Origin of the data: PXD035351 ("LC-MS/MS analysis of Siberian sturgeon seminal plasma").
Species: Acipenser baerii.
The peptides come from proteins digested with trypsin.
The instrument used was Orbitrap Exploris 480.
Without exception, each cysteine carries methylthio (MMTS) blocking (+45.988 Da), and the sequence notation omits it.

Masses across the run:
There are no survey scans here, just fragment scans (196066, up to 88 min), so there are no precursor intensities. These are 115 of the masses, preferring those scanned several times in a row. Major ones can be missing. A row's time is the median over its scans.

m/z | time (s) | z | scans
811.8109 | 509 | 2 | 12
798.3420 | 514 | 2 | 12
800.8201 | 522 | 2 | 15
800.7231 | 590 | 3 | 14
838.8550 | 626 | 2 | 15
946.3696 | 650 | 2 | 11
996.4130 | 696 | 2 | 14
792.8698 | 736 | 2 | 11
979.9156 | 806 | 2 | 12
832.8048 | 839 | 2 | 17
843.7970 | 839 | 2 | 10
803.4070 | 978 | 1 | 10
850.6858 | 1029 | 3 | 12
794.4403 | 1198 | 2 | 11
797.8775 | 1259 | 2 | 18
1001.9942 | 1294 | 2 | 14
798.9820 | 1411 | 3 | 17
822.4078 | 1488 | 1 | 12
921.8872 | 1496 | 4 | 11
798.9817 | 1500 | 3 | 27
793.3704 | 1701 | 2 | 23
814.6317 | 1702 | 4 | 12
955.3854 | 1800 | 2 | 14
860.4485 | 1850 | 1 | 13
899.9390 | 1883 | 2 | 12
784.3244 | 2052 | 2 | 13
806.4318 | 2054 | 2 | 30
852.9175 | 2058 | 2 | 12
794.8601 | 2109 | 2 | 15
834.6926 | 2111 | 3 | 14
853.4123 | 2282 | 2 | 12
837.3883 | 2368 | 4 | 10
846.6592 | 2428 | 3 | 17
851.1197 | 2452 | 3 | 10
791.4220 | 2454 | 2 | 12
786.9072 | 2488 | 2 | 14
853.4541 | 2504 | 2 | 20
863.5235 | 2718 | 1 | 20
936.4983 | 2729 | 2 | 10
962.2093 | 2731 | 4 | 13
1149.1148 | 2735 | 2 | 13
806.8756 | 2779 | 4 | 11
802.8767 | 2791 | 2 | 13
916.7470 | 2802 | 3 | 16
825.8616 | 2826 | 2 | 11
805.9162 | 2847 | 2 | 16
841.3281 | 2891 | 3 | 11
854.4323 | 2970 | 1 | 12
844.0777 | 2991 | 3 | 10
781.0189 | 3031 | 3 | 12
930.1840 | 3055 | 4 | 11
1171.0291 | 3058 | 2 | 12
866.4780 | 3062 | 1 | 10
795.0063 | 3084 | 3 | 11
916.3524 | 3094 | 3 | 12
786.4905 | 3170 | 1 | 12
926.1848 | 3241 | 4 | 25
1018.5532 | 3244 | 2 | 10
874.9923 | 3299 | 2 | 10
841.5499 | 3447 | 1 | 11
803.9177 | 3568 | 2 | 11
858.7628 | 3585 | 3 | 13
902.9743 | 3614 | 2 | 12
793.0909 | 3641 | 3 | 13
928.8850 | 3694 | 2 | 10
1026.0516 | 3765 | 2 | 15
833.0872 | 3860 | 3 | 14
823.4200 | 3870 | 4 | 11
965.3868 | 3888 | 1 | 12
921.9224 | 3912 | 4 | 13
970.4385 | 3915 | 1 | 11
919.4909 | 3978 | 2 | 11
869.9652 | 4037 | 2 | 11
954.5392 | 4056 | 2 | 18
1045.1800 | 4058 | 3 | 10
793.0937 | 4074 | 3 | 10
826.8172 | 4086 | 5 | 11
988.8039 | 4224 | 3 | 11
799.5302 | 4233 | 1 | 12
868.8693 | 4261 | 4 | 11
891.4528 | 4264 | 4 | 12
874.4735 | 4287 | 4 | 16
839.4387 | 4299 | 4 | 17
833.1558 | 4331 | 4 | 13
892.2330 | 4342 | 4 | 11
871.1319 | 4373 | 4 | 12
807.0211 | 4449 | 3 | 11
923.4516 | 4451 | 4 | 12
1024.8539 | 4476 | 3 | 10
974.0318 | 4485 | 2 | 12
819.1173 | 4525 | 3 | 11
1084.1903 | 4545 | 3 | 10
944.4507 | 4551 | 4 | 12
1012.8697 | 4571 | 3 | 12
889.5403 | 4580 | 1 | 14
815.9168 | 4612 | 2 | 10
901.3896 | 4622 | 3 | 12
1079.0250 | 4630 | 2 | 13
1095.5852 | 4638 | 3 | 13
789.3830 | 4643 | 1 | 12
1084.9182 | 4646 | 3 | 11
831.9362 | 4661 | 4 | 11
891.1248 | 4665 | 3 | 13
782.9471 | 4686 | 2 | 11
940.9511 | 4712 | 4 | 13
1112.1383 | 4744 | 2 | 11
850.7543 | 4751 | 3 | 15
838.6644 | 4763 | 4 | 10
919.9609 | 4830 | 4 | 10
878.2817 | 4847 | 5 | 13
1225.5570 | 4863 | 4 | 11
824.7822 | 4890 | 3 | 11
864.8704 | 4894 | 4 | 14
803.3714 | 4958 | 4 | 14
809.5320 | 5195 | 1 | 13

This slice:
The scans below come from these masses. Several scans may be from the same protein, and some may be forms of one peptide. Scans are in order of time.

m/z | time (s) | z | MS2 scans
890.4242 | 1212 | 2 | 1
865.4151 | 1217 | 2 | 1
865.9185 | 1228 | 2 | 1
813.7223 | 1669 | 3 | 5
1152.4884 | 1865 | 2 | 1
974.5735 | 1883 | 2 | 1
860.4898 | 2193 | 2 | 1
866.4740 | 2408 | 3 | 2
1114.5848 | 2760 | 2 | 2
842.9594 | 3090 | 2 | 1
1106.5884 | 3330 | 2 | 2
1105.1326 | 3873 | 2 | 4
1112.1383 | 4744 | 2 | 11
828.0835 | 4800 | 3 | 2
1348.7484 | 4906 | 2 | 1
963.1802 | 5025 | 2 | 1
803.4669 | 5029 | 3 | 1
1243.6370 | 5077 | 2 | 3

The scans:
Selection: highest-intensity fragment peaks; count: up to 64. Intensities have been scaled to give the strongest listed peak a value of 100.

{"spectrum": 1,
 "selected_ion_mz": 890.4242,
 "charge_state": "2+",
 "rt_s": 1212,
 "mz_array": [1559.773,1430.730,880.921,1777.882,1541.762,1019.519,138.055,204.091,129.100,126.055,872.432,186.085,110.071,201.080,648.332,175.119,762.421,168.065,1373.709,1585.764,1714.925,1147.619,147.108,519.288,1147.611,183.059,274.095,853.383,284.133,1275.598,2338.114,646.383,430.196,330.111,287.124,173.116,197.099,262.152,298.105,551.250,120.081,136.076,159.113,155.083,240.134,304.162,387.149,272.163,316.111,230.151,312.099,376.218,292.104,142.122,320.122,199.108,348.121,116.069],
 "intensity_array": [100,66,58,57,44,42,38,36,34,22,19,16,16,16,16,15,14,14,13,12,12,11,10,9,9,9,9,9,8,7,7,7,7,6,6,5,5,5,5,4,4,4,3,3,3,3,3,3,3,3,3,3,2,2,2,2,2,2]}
Fragment annotation: no assignments
Candidates, best first: none found

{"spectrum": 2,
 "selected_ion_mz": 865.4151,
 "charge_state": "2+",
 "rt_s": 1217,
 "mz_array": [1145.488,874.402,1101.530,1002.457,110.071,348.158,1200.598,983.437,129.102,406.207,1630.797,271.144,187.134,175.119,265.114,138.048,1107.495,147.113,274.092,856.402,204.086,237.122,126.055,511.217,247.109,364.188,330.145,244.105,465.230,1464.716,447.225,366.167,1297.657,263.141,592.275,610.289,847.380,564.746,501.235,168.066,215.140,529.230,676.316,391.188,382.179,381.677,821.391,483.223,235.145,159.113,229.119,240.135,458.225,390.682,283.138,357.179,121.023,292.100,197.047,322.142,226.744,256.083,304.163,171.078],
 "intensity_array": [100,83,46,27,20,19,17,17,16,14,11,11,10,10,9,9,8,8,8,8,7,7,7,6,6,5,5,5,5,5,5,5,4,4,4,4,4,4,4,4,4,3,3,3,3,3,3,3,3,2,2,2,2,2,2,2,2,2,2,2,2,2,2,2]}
Fragment annotation: 175.119 [y1]; 406.207 [y4]; 592.275 [y6]; 874.402 [y9]; 1002.457 [y10]; 1101.530 [y11]; 1200.598 [y12]; 1464.716 [y14]; 366.167 [b3]; 529.230 [b4]; 247.109 [b2-H2O]; 348.158 [b3-H2O]; 511.217 [b4-H2O]; 610.289 [b5-H2O]; 237.122 [a2]; 501.235 [a4]; 856.402 [prec-NH3^2]; 235.145 [int YV-CO]; 263.141 [int YV]; 364.188 [int TYV]
Candidates, best first:
- YTTYVVQPGQADSGSR at M+1, 0.99
Source protein: Latent-transforming growth factor beta-binding protein 1 (EOD39_8006, A0A444U584, Acipenser ruthenus)

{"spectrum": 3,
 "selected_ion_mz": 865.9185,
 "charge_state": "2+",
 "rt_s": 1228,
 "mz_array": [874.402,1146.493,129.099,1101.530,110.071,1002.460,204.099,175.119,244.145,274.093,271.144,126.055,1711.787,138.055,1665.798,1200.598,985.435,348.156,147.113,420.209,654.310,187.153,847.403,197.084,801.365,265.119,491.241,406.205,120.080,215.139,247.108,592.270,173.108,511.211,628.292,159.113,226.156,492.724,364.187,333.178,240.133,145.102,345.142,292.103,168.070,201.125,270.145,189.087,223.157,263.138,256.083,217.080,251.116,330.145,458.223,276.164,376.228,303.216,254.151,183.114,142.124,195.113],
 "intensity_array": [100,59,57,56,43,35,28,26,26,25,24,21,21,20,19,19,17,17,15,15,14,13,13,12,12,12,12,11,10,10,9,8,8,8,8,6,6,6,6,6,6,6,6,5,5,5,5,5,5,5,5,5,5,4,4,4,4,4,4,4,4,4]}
Fragment annotation: 175.119 [y1]; 406.205 [y4]; 592.270 [y6]; 874.402 [y9]; 1002.460 [y10]; 1101.530 [y11]; 1200.598 [y12]; 265.119 [b2]; 628.292 [b5]; 985.435 [y10-NH3]; 492.724 [y10-H2O^2]; 247.108 [b2-H2O]; 348.156 [b3-H2O]; 364.187 [int TYV]
Candidates, best first:
- YTTYVVQPGQADSGSR at M+2, 0.99
Source protein: Latent-transforming growth factor beta-binding protein 1 (EOD39_8006, A0A444U584, Acipenser ruthenus)

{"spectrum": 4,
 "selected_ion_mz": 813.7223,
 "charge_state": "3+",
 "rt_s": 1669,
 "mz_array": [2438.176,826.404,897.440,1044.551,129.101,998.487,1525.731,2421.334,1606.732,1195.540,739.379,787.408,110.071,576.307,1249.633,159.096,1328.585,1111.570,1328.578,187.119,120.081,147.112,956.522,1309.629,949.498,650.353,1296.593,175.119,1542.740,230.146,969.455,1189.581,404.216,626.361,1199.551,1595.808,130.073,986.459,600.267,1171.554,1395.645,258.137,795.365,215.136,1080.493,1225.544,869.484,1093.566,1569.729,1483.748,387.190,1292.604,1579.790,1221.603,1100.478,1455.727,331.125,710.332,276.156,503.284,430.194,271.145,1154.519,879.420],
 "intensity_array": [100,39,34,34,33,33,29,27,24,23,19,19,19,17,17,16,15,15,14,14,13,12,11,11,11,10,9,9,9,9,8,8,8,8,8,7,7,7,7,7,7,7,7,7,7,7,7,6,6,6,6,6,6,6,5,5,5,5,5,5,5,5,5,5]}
Fragment annotation: 175.119 [y1]; 576.307 [y5]; 739.379 [y6]; 826.404 [y7]; 897.440 [y8]; 998.487 [y9]; 1111.570 [y10]; 969.455 [y17^2]; 1100.478 [b11]; 1199.551 [b12]; 600.267 [b12^2]; 1328.585 [b13]; 1542.740 [b15]; 879.420 [y8-H2O]; 1093.566 [y10-H2O]; 1171.554 [a12]; 110.071 [imm. H]
Candidates, best first:
- TGSAGQPHSYNVELTASYSSQVR, 0.90
Source protein: Latent-transforming growth factor beta-binding protein 1 (EOD39_8006, A0A444U584, Acipenser ruthenus)

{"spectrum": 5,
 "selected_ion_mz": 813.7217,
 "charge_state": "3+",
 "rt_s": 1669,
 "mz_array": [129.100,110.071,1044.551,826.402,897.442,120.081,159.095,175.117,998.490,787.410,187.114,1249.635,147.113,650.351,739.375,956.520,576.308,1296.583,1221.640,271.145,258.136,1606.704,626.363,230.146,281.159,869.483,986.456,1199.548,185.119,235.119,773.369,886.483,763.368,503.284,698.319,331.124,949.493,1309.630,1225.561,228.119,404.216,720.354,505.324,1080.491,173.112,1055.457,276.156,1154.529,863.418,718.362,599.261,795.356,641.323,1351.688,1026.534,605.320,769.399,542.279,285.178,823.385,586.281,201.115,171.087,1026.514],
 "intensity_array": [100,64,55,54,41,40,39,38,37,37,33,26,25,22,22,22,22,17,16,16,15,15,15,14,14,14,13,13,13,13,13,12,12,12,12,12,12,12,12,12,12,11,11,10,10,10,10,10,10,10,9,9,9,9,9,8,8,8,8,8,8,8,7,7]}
Same precursor as scan 4 and at about the same time. The peaks in common include that scan's b12, y1, y5, y6, y7, y8 and y9.
Fragment annotation: 175.117 [y1]; 576.308 [y5]; 739.375 [y6]; 826.402 [y7]; 897.442 [y8]; 998.490 [y9]; 823.385 [b9]; 1199.548 [b12]; 718.362 [y13-H2O^2]; 599.261 [int PHSYN]; 110.071 [imm. H]
Candidates, best first:
- TGSAGQPHSYNVELTASYSSQVR, 0.90
Source protein: Latent-transforming growth factor beta-binding protein 1 (EOD39_8006, A0A444U584, Acipenser ruthenus)

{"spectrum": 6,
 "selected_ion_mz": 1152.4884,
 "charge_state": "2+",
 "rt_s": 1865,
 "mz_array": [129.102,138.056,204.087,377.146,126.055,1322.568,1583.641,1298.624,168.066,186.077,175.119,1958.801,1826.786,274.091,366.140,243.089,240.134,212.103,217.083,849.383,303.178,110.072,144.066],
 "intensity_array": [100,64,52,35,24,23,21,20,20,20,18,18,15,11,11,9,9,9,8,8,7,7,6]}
Fragment annotation: 849.383 [y7]; 1322.568 [y12]; 1958.801 [y17]; 217.083 [b2]; 1583.641 [b14]; 1826.786 [b16]
Candidates, best first:
- SEKPNYCIGSEEAEKDSELE at M+1, 0.90
Source protein: Latent-transforming growth factor beta-binding protein 1 (EOD39_8006, A0A444U584, Acipenser ruthenus)

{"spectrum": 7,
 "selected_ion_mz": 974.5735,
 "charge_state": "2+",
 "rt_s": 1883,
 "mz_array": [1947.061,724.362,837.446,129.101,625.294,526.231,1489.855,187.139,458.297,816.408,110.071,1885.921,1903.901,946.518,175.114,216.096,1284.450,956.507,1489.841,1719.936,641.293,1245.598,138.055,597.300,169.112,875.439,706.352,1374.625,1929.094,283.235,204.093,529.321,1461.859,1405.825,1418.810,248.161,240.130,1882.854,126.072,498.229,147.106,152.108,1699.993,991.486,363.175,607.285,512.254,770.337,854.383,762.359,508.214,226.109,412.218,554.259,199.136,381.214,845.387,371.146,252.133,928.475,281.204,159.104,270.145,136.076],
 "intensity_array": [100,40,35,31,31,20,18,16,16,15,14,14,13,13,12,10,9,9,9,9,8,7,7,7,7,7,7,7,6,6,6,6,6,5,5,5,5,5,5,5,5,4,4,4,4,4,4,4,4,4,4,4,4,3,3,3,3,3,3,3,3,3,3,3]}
Fragment annotation: 248.161 [y2]; 458.297 [y4]; 1405.825 [y12]; 1418.810 [b12]; 1489.855 [b13]; 1699.993 [b15]; 129.101 [y1-H2O]; 1461.859 [a13]; 110.071 [imm. H]
Candidates, best first:
- VKTNVEELRVHLAPLTK at M+1, 0.50
Source protein: Apolipoprotein A-I (EOD39_20374, A0A444UVN0, Acipenser ruthenus), if the peptide is right

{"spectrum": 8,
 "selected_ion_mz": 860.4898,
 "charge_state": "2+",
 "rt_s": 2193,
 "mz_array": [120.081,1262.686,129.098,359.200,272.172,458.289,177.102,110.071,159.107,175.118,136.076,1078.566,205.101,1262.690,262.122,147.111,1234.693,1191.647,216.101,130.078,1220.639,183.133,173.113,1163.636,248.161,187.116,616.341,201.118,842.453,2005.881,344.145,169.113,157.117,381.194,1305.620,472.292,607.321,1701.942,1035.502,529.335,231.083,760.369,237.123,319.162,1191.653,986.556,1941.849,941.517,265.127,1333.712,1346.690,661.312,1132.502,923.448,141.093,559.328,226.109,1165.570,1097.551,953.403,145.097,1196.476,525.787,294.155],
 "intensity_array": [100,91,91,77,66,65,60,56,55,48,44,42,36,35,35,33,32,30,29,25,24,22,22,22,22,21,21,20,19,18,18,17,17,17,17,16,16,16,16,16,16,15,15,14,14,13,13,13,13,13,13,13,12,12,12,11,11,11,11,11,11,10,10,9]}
Fragment annotation: 147.111 [y1]; 248.161 [y2]; 458.289 [y4]; 529.335 [y5]; 216.101 [b2]; 842.453 [b7]; 941.517 [b8]; 1078.566 [b9]; 1191.647 [b10]; 1262.686 [b11]; 1234.693 [a11]; 110.071 [imm. H]
Candidates, best first:
- TNVEELRVHLAPLTK, 0.99
Source protein: Apolipoprotein A-I (EOD39_20374, A0A444UVN0, Acipenser ruthenus)

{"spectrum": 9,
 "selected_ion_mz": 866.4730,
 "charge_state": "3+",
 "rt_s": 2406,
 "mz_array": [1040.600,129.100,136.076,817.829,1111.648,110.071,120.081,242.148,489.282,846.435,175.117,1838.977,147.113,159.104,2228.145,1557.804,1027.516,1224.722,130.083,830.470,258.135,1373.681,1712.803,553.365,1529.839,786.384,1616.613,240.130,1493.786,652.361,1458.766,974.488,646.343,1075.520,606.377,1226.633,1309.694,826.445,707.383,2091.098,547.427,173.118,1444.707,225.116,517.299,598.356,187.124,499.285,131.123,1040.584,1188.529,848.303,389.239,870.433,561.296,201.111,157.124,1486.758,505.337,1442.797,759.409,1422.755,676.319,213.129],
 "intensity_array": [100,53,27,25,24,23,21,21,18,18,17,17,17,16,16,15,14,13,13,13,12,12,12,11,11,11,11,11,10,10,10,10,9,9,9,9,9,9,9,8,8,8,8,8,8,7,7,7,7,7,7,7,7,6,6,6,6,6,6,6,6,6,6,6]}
Fragment annotation: 147.113 [y1]; 389.239 [y3]; 517.299 [y4]; 646.343 [y5]; 830.470 [y7]; 1040.600 [y9]; 1111.648 [y10]; 1224.722 [y11]; 1442.797 [y13]; 2091.098 [y18]; 2228.145 [y19]; 242.148 [b2]; 606.377 [b5]; 1027.516 [b8]; 1226.633 [b10]; 1373.681 [b11]; 1486.758 [b12]; 1557.804 [b13]; 1838.977 [b16]; 499.285 [y4-H2O]; 846.435 [b7-H2O]; 1309.694 [b11-CH4SO]; 110.071 [imm. H]; 136.076 [imm. Y]
Candidates, best first:
- IQKHVEEYKAM[+15.9949]LAPLALEQLEK, 0.99
Source protein: Apolipoprotein A-I (EOD39_20374, A0A444UVN0, Acipenser ruthenus)

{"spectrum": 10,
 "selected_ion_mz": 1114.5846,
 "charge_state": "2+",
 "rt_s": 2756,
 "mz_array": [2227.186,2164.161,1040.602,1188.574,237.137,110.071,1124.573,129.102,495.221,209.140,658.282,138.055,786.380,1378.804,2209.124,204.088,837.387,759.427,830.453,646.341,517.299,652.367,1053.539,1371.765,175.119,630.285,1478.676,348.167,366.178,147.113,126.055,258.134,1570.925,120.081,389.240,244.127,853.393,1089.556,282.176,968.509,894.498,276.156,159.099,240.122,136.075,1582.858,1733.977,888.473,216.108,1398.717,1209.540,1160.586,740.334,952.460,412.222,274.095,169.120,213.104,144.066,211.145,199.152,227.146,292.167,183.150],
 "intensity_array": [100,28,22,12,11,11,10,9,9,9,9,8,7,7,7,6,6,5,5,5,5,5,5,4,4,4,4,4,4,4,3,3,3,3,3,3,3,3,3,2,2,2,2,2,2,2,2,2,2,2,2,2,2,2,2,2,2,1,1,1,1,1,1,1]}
Relative to scan 9, this peptide measures about 369.24 Da lighter. Shared peaks include that scan's y1, y3, y4, y5 and y9. Moved by the same mass: scan 9's b5 to 237.137 (b2 here), b8 to 658.282 (b5 here), b13 to 1188.574 (b10 here).
Fragment annotation: 147.113 [y1]; 276.156 [y2]; 389.240 [y3]; 517.299 [y4]; 646.341 [y5]; 759.427 [y6]; 1040.602 [y9]; 1371.765 [y12]; 237.137 [b2]; 366.178 [b3]; 495.221 [b4]; 658.282 [b5]; 786.380 [b6]; 1188.574 [b10]; 1398.717 [b12]; 129.102 [y1-H2O]; 1378.804 [y13-CH4SO]; 348.167 [b3-H2O]; 1053.539 [b9-CH4SO]; 1124.573 [b10-CH4SO]; 968.509 [b17-NH3^2]; 209.140 [a2]; 630.285 [a5]; 1160.586 [a10]; 652.367 [int PLALEQ]; 110.071 [imm. H]; 136.075 [imm. Y]
Candidates, best first:
- HVEEYKAM[+15.9949]LAPLALEQLEK, 0.99
Source protein: Apolipoprotein A-I (EOD39_20374, A0A444UVN0, Acipenser ruthenus)

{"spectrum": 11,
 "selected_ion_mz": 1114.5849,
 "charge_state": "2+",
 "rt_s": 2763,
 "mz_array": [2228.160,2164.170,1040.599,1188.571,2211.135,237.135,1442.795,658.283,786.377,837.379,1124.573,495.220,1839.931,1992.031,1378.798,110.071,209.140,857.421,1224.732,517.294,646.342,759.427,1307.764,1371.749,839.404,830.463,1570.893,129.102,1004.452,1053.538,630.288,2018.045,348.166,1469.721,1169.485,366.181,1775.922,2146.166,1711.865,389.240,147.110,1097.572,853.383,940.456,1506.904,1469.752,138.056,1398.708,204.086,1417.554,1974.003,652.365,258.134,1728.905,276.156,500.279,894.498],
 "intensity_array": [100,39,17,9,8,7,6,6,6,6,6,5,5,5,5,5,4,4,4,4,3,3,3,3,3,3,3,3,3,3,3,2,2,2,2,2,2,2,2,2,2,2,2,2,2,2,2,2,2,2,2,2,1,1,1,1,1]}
Same precursor as scan 10 and at about the same time. Shared peaks include that scan's y1, y2, y3, y4, y5, y6, y9 and y12.
Fragment annotation: 147.110 [y1]; 276.156 [y2]; 389.240 [y3]; 517.294 [y4]; 646.342 [y5]; 759.427 [y6]; 830.463 [y7]; 1040.599 [y9]; 1224.732 [y11]; 1371.749 [y12]; 1442.795 [y13]; 1570.893 [y14]; 1992.031 [y17]; 237.135 [b2]; 366.181 [b3]; 495.220 [b4]; 658.283 [b5]; 786.377 [b6]; 857.421 [b7]; 1004.452 [b8]; 1188.571 [b10]; 1398.708 [b12]; 1469.752 [b13]; 1711.865 [b15]; 1839.931 [b16]; 129.102 [y1-H2O]; 1307.764 [y12-CH4SO]; 1378.798 [y13-CH4SO]; 348.166 [b3-H2O]; 839.404 [b7-H2O]; 940.456 [b8-CH4SO]; 1053.538 [b9-CH4SO]; 1124.573 [b10-CH4SO]; 209.140 [a2]; 630.288 [a5]; 2228.160 [prec]; 652.365 [int PLALEQ]; 110.071 [imm. H]
Candidates, best first:
- HVEEYKAM[+15.9949]LAPLALEQLEK, 0.99
Source protein: Apolipoprotein A-I (EOD39_20374, A0A444UVN0, Acipenser ruthenus)

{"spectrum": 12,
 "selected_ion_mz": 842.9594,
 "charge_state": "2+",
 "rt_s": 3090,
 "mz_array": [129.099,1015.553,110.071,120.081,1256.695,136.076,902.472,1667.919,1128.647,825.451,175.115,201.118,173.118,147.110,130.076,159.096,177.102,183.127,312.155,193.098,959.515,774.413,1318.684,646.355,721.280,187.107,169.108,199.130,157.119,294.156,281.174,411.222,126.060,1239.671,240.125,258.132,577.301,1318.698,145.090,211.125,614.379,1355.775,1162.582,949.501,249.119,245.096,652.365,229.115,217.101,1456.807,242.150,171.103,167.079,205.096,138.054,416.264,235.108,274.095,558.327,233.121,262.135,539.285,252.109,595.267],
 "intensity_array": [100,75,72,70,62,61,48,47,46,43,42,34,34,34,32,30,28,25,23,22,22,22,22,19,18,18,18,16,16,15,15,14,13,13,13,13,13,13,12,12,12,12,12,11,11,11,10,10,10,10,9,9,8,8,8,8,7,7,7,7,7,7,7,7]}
Fragment annotation: 416.264 [y3]; 646.355 [y5]; 774.413 [y6]; 902.472 [y7]; 1015.553 [y8]; 1128.647 [y9]; 1256.695 [y10]; 1355.775 [y11]; 1456.807 [y12]; 229.115 [b2]; 1239.671 [y10-NH3]; 312.155 [b3-H2O]; 411.222 [b4-H2O]; 539.285 [b5-H2O]; 652.365 [b6-H2O]
Candidates, best first:
- EVTVQILQQTEQLR, 0.99
Source protein: Apolipoprotein A-I (EOD39_20374, A0A444UVN0, Acipenser ruthenus)

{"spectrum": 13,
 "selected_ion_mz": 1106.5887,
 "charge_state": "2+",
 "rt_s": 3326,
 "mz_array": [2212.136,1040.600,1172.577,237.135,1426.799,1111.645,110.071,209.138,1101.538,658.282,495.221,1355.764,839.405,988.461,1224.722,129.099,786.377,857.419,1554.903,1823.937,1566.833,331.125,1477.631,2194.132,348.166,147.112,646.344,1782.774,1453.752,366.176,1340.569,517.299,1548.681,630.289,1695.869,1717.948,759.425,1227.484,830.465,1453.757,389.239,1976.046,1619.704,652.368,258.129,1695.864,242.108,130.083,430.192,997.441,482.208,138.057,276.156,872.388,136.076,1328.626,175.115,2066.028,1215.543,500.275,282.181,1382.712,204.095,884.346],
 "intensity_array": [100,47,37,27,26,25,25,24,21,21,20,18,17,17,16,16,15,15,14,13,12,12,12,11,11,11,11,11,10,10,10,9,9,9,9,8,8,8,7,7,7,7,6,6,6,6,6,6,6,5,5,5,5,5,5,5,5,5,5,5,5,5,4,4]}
Compared with scan 10, the neutral mass is about 15.99 Da lighter. The peaks in common include scan 10's b6, y1, y2, y3, y4, y5, y6 and y9. Shifted by that mass: that scan's b10 to 1172.577, b12 to 1382.712, y12 to 1355.764.
Fragment annotation: 147.112 [y1]; 276.156 [y2]; 389.239 [y3]; 517.299 [y4]; 646.344 [y5]; 759.425 [y6]; 830.465 [y7]; 1040.600 [y9]; 1111.645 [y10]; 1224.722 [y11]; 1355.764 [y12]; 1426.799 [y13]; 1554.903 [y14]; 1717.948 [y15]; 1976.046 [y17]; 237.135 [b2]; 366.176 [b3]; 495.221 [b4]; 658.282 [b5]; 786.377 [b6]; 857.419 [b7]; 988.461 [b8]; 1101.538 [b9]; 1172.577 [b10]; 1382.712 [b12]; 1453.752 [b13]; 1566.833 [b14]; 1695.869 [b15]; 1823.937 [b16]; 500.275 [y4-NH3]; 348.166 [b3-H2O]; 839.405 [b7-H2O]; 209.138 [a2]; 630.289 [a5]; 282.181 [int LAP]; 652.368 [int PLALEQ]; 110.071 [imm. H]; 136.076 [imm. Y]
Candidates, best first:
- HVEEYKAMLAPLALEQLEK, 0.99
Source protein: Apolipoprotein A-I (EOD39_20374, A0A444UVN0, Acipenser ruthenus)

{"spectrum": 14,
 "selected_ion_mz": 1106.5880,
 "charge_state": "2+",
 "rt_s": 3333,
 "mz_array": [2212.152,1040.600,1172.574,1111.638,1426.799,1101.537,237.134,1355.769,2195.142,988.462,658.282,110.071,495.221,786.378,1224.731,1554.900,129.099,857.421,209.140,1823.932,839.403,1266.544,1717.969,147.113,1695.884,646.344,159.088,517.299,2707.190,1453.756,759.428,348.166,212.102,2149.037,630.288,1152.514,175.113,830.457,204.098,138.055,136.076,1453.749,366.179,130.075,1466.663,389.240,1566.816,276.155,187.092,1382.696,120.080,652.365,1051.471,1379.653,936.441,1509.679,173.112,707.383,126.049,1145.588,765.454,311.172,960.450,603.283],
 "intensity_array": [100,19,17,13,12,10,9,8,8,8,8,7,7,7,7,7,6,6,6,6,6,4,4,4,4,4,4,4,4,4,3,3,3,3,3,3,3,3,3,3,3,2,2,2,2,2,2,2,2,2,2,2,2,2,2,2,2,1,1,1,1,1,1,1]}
Same precursor as scan 13 and at about the same time. The peaks in common include that scan's y7, y9, y10, y11, y12, y13, y14 and y15.
Fragment annotation: 147.113 [y1]; 276.155 [y2]; 389.240 [y3]; 517.299 [y4]; 646.344 [y5]; 759.428 [y6]; 830.457 [y7]; 1040.600 [y9]; 1111.638 [y10]; 1224.731 [y11]; 1355.769 [y12]; 1426.799 [y13]; 1554.900 [y14]; 1717.969 [y15]; 237.134 [b2]; 366.179 [b3]; 495.221 [b4]; 658.282 [b5]; 786.378 [b6]; 857.421 [b7]; 988.462 [b8]; 1101.537 [b9]; 1172.574 [b10]; 1382.696 [b12]; 1453.749 [b13]; 1566.816 [b14]; 1695.884 [b15]; 1823.932 [b16]; 348.166 [b3-H2O]; 839.403 [b7-H2O]; 209.140 [a2]; 630.288 [a5]; 652.365 [int PLALEQ]; 110.071 [imm. H]; 136.076 [imm. Y]
Candidates, best first:
- HVEEYKAMLAPLALEQLEK, 0.99
Source protein: Apolipoprotein A-I (EOD39_20374, A0A444UVN0, Acipenser ruthenus)

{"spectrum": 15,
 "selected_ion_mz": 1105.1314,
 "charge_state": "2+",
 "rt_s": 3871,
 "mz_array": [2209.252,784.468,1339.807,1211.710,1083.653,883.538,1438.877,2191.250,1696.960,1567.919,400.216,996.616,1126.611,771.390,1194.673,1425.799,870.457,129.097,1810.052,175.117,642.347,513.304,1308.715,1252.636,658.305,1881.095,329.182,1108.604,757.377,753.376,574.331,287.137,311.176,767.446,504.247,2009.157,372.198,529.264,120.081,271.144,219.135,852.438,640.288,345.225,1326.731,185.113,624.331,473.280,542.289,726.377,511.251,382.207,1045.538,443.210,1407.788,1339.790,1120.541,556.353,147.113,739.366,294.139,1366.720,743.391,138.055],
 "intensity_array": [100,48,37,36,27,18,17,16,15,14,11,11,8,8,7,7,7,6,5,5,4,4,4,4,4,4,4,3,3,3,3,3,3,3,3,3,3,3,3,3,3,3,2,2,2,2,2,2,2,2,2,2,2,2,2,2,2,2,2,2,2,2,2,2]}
Fragment annotation: 175.117 [y1]; 345.225 [y3]; 473.280 [y4]; 574.331 [y5]; 784.468 [y7]; 883.538 [y8]; 996.616 [y9]; 1083.653 [y10]; 1211.710 [y11]; 1339.807 [y12]; 1438.877 [y13]; 1567.919 [y14]; 1696.960 [y15]; 1810.052 [y16]; 1881.095 [y17]; 2009.157 [y18]; 329.182 [b3]; 400.216 [b4]; 513.304 [b5]; 642.347 [b6]; 771.390 [b7]; 870.457 [b8]; 1126.611 [b10]; 1326.731 [b12]; 1425.799 [b13]; 767.446 [y7-NH3]; 382.207 [b4-H2O]; 624.331 [b6-H2O]; 753.376 [b7-H2O]; 1108.604 [b10-H2O]; 1308.715 [b12-H2O]; 1407.788 [b13-H2O]; 743.391 [a7]; 2209.252 [prec]; 287.137 [int SQA]
Candidates, best first:
- LSQALEEVKQSIVPLTQGLR, 0.99
Source protein: Apolipoprotein A-I (EOD39_20374, A0A444UVN0, Acipenser ruthenus)

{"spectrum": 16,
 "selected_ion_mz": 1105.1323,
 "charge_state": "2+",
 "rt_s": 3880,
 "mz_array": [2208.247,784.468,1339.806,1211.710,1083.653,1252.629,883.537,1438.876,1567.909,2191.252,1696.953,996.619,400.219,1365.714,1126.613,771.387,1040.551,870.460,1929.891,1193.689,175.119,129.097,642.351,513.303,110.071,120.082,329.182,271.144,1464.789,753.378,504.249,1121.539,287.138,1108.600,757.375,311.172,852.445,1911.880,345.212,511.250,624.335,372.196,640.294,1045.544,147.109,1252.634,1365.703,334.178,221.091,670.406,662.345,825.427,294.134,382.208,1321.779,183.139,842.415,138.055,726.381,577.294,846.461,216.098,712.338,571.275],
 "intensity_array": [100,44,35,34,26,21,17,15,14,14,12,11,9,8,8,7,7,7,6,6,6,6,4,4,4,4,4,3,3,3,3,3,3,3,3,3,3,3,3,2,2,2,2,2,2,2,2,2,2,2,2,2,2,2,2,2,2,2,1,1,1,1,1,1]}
The same precursor as scan 15 and at about the same time. Shared peaks include scan 15's y8, y9, y10, y11, y12, y13, y14 and y15.
Fragment annotation: 175.119 [y1]; 784.468 [y7]; 883.537 [y8]; 996.619 [y9]; 1083.653 [y10]; 1211.710 [y11]; 1339.806 [y12]; 670.406 [y12^2]; 1438.876 [y13]; 1567.909 [y14]; 1696.953 [y15]; 329.182 [b3]; 400.219 [b4]; 513.303 [b5]; 642.351 [b6]; 771.387 [b7]; 870.460 [b8]; 1126.613 [b10]; 311.172 [b3-H2O]; 382.208 [b4-H2O]; 624.335 [b6-H2O]; 753.378 [b7-H2O]; 852.445 [b8-H2O]; 1108.600 [b10-H2O]; 216.098 [int SQ]
Candidates, best first:
- LSQALEEVKQSIVPLTQGLR, 0.99
Source protein: Apolipoprotein A-I (EOD39_20374, A0A444UVN0, Acipenser ruthenus)

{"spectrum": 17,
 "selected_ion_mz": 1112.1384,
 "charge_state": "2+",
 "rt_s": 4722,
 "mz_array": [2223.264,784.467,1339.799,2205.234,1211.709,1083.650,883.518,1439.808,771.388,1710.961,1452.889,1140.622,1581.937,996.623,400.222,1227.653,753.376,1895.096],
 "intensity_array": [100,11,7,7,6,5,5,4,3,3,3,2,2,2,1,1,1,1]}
Fragment annotation: 784.467 [y7]; 996.623 [y9]; 1083.650 [y10]; 1211.709 [y11]; 1452.889 [y13]; 1581.937 [y14]; 1710.961 [y15]; 1895.096 [y17]; 400.222 [b4]; 771.388 [b7]; 1140.622 [b10]; 1227.653 [b11]; 1439.808 [b13]; 753.376 [b7-H2O]; 2223.264 [prec]
Candidates, best first:
- LSQALEEVK[+14.0157]QSIVPLTQGLR, 0.25
Source protein: Apolipoprotein A-I (EOD39_20374, A0A444UVN0, Acipenser ruthenus), if the peptide is right

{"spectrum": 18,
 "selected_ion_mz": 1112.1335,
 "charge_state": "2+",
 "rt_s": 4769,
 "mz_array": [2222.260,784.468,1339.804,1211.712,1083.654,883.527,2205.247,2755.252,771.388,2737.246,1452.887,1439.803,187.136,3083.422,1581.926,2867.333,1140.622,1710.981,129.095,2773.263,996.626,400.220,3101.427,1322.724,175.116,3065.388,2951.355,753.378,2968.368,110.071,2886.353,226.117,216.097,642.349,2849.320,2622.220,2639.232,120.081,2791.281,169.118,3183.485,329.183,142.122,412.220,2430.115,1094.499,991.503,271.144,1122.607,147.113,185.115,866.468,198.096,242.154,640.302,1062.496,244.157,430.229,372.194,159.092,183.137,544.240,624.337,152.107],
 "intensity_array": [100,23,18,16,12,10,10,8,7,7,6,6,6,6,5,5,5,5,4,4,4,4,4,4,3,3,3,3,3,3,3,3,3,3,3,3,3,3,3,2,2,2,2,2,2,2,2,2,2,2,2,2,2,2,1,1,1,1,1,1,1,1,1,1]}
Fragment annotation: no assignments
Candidates, best first: unidentified

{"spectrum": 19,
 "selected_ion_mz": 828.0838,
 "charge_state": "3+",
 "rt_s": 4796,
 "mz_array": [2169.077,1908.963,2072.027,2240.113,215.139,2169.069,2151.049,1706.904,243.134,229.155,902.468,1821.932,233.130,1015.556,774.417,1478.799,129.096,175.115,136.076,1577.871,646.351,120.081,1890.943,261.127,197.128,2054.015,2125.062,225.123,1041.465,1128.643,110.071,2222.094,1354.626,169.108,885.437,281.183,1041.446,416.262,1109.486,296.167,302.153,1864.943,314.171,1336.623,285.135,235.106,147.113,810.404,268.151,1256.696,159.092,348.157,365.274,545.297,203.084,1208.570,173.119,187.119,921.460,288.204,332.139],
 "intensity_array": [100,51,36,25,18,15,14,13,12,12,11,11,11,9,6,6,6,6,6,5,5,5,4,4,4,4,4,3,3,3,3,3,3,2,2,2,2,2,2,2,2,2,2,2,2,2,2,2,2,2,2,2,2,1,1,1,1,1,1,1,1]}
Fragment annotation: no assignments
Candidates, best first: not identified

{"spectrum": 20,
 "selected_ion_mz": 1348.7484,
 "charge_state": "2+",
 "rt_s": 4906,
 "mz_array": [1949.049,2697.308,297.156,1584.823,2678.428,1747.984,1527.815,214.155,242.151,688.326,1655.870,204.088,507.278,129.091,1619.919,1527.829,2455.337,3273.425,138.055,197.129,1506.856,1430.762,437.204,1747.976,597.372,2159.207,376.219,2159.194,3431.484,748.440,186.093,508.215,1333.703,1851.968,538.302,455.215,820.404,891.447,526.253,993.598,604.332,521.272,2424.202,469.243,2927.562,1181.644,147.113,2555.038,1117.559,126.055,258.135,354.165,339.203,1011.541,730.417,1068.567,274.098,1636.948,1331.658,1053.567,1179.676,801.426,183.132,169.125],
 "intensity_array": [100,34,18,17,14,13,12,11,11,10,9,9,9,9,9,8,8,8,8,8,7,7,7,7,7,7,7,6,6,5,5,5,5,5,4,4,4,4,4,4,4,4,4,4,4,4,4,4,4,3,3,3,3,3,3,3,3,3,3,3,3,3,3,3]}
Fragment annotation: 1053.567 [y9]; 1584.823 [y14]; 1949.049 [y17]; 748.440 [b7]; 1333.703 [y12-NH3]; 1430.762 [y13-NH3]; 730.417 [b7-H2O]; 538.302 [int PNIVN]
Candidates, best first:
- PPNIVNIHVKHPPEASVQIHQVSR, 0.35
Source protein: Latent-transforming growth factor beta-binding protein 1 (EOD39_8006, A0A444U584, Acipenser ruthenus), if the peptide is right

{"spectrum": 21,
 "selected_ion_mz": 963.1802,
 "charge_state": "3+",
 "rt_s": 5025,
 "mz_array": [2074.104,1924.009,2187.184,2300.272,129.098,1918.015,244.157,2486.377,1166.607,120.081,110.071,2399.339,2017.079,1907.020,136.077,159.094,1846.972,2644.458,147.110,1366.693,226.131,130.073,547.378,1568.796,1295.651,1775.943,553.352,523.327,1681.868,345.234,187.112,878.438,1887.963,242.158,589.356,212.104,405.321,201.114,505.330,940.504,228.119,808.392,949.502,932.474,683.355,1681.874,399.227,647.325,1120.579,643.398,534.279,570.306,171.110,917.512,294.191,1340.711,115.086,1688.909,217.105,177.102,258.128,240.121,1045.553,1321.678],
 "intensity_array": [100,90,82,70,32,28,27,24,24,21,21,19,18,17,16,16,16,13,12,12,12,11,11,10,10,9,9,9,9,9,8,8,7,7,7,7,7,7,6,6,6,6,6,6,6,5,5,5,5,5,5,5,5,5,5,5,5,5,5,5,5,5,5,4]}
Fragment annotation: 917.512 [y8]; 1688.909 [y15]; 1775.943 [y16]; 1846.972 [y17]; 1918.015 [y18]; 2017.079 [y19]; 2074.104 [y20]; 2187.184 [y21]; 2300.272 [y22]; 2399.339 [y23]; 2486.377 [y24]; 2644.458 [y26]; 683.355 [b7-H2O]; 120.081 [imm. F]; 159.094 [imm. W]
Candidates, best first:
- GWGTSVIIGVAASGQEISTRPFQLVTGR, 0.90
Source protein: S-(hydroxymethyl)glutathione dehydrogenase (AOXY_G2608, A0AAD8LSN6, Acipenser oxyrinchus)

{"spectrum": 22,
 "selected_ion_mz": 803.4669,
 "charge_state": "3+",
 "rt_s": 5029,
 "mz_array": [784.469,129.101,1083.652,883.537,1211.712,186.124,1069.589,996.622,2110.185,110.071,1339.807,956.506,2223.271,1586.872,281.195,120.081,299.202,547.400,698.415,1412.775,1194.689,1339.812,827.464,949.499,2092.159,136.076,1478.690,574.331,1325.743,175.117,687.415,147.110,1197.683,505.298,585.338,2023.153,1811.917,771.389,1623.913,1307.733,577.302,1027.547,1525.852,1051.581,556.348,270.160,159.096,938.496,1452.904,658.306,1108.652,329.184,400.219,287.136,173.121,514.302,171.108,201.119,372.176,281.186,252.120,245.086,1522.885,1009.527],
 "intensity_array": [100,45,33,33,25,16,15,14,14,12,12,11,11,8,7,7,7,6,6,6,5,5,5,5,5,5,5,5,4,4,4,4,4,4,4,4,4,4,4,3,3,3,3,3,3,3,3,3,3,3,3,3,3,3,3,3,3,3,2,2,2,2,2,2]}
Fragment annotation: no assignments
Candidates, best first: no peptide assigned

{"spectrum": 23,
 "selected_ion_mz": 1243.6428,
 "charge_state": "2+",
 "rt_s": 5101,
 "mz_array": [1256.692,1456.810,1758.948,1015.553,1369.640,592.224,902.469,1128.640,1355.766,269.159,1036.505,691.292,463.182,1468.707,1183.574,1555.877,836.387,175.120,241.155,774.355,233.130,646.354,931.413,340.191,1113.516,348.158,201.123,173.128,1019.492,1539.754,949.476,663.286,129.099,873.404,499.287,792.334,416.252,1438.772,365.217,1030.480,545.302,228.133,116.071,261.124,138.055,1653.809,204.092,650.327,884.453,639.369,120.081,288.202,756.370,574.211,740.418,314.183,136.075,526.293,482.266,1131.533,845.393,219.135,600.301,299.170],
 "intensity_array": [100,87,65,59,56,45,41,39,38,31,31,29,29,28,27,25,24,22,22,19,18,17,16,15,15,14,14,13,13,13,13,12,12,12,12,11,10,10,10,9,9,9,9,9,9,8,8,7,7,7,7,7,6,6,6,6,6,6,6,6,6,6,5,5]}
Relative to scan 12, the neutral mass is about 801.37 Da heavier. Recurring here: that scan's y5, y7, y8, y9, y10, y11 and y12. Shifted by that mass: that scan's b2 to 1030.480 (b9 here).
Fragment annotation: 175.120 [y1]; 288.202 [y2]; 545.302 [y4]; 646.354 [y5]; 902.469 [y7]; 1015.553 [y8]; 1128.640 [y9]; 1256.692 [y10]; 1355.766 [y11]; 1456.810 [y12]; 1555.877 [y13]; 340.191 [b3]; 600.301 [b5]; 931.413 [b8]; 1030.480 [b9]; 1131.533 [b10]; 884.453 [y7-H2O]; 1113.516 [b10-H2O]; 241.155 [a2]; 173.128 [int VT-CO]; 201.123 [int VT]; 228.133 [int VQ]; 233.130 [int PY-CO]; 261.124 [int PY]; 348.158 [int PYS]; 463.182 [int PYSD]; 592.224 [int PYSDE]; 691.292 [int PYSDEV]; 136.075 [imm. Y]
Candidates, best first:
- [+26.0157]-ELAPYSDEVTVQILQQTEQLR, 0.75
Source protein: Apolipoprotein A-I (EOD39_20374, A0A444UVN0, Acipenser ruthenus), if the peptide is right

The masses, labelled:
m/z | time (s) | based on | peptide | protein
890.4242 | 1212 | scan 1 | not assigned | -
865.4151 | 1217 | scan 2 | YTTYVVQPGQADSGSR at M+1 | Latent-transforming growth factor beta-binding protein 1 (A0A444U584)
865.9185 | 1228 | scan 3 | YTTYVVQPGQADSGSR at M+2 | Latent-transforming growth factor beta-binding protein 1 (A0A444U584)
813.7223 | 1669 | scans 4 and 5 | TGSAGQPHSYNVELTASYSSQVR | Latent-transforming growth factor beta-binding protein 1 (A0A444U584)
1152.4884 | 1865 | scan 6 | SEKPNYCIGSEEAEKDSELE at M+1 | Latent-transforming growth factor beta-binding protein 1 (A0A444U584)
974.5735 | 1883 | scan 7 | VKTNVEELRVHLAPLTK at M+1 (uncertain) | Apolipoprotein A-I (A0A444UVN0), if the peptide is right
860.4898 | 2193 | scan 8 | TNVEELRVHLAPLTK | Apolipoprotein A-I (A0A444UVN0)
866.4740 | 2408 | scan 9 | IQKHVEEYKAM[+15.9949]LAPLALEQLEK | Apolipoprotein A-I (A0A444UVN0)
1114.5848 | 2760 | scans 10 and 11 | HVEEYKAM[+15.9949]LAPLALEQLEK | Apolipoprotein A-I (A0A444UVN0)
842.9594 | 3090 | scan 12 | EVTVQILQQTEQLR | Apolipoprotein A-I (A0A444UVN0)
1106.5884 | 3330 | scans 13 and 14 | HVEEYKAMLAPLALEQLEK | Apolipoprotein A-I (A0A444UVN0)
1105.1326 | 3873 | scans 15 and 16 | LSQALEEVKQSIVPLTQGLR | Apolipoprotein A-I (A0A444UVN0)
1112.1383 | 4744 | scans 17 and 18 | LSQALEEVK[+14.0157]QSIVPLTQGLR (only a guess) | Apolipoprotein A-I (A0A444UVN0), if the peptide is right
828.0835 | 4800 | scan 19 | not assigned | -
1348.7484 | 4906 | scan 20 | PPNIVNIHVKHPPEASVQIHQVSR (only a guess) | Latent-transforming growth factor beta-binding protein 1 (A0A444U584), if the peptide is right
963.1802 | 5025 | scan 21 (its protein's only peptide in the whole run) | GWGTSVIIGVAASGQEISTRPFQLVTGR | S-(hydroxymethyl)glutathione dehydrogenase (A0AAD8LSN6) (rests on one peptide)
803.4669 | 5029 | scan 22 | not assigned | -
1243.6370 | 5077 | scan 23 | [+26.0157]-ELAPYSDEVTVQILQQTEQLR (uncertain) | Apolipoprotein A-I (A0A444UVN0), if the peptide is right

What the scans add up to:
- Scans 2, 3, 4, 5 and 6: 3 peptides of Latent-transforming growth factor beta-binding protein 1 (EOD39_8006, A0A444U584, Acipenser ruthenus). These scans cover residues 31-46, 54-76 and 1470-1489 of its 1489 residues. Scan 20 may belong here too.
- Scans 8, 9, 10, 11, 12, 13, 14, 15 and 16: 5 peptides of Apolipoprotein A-I (EOD39_20374, A0A444UVN0, Acipenser ruthenus). These scans cover residues 113-126, 151-172, 197-211 and 239-258 of its 285 residues. Scans 7, 17 and 23 may belong here too.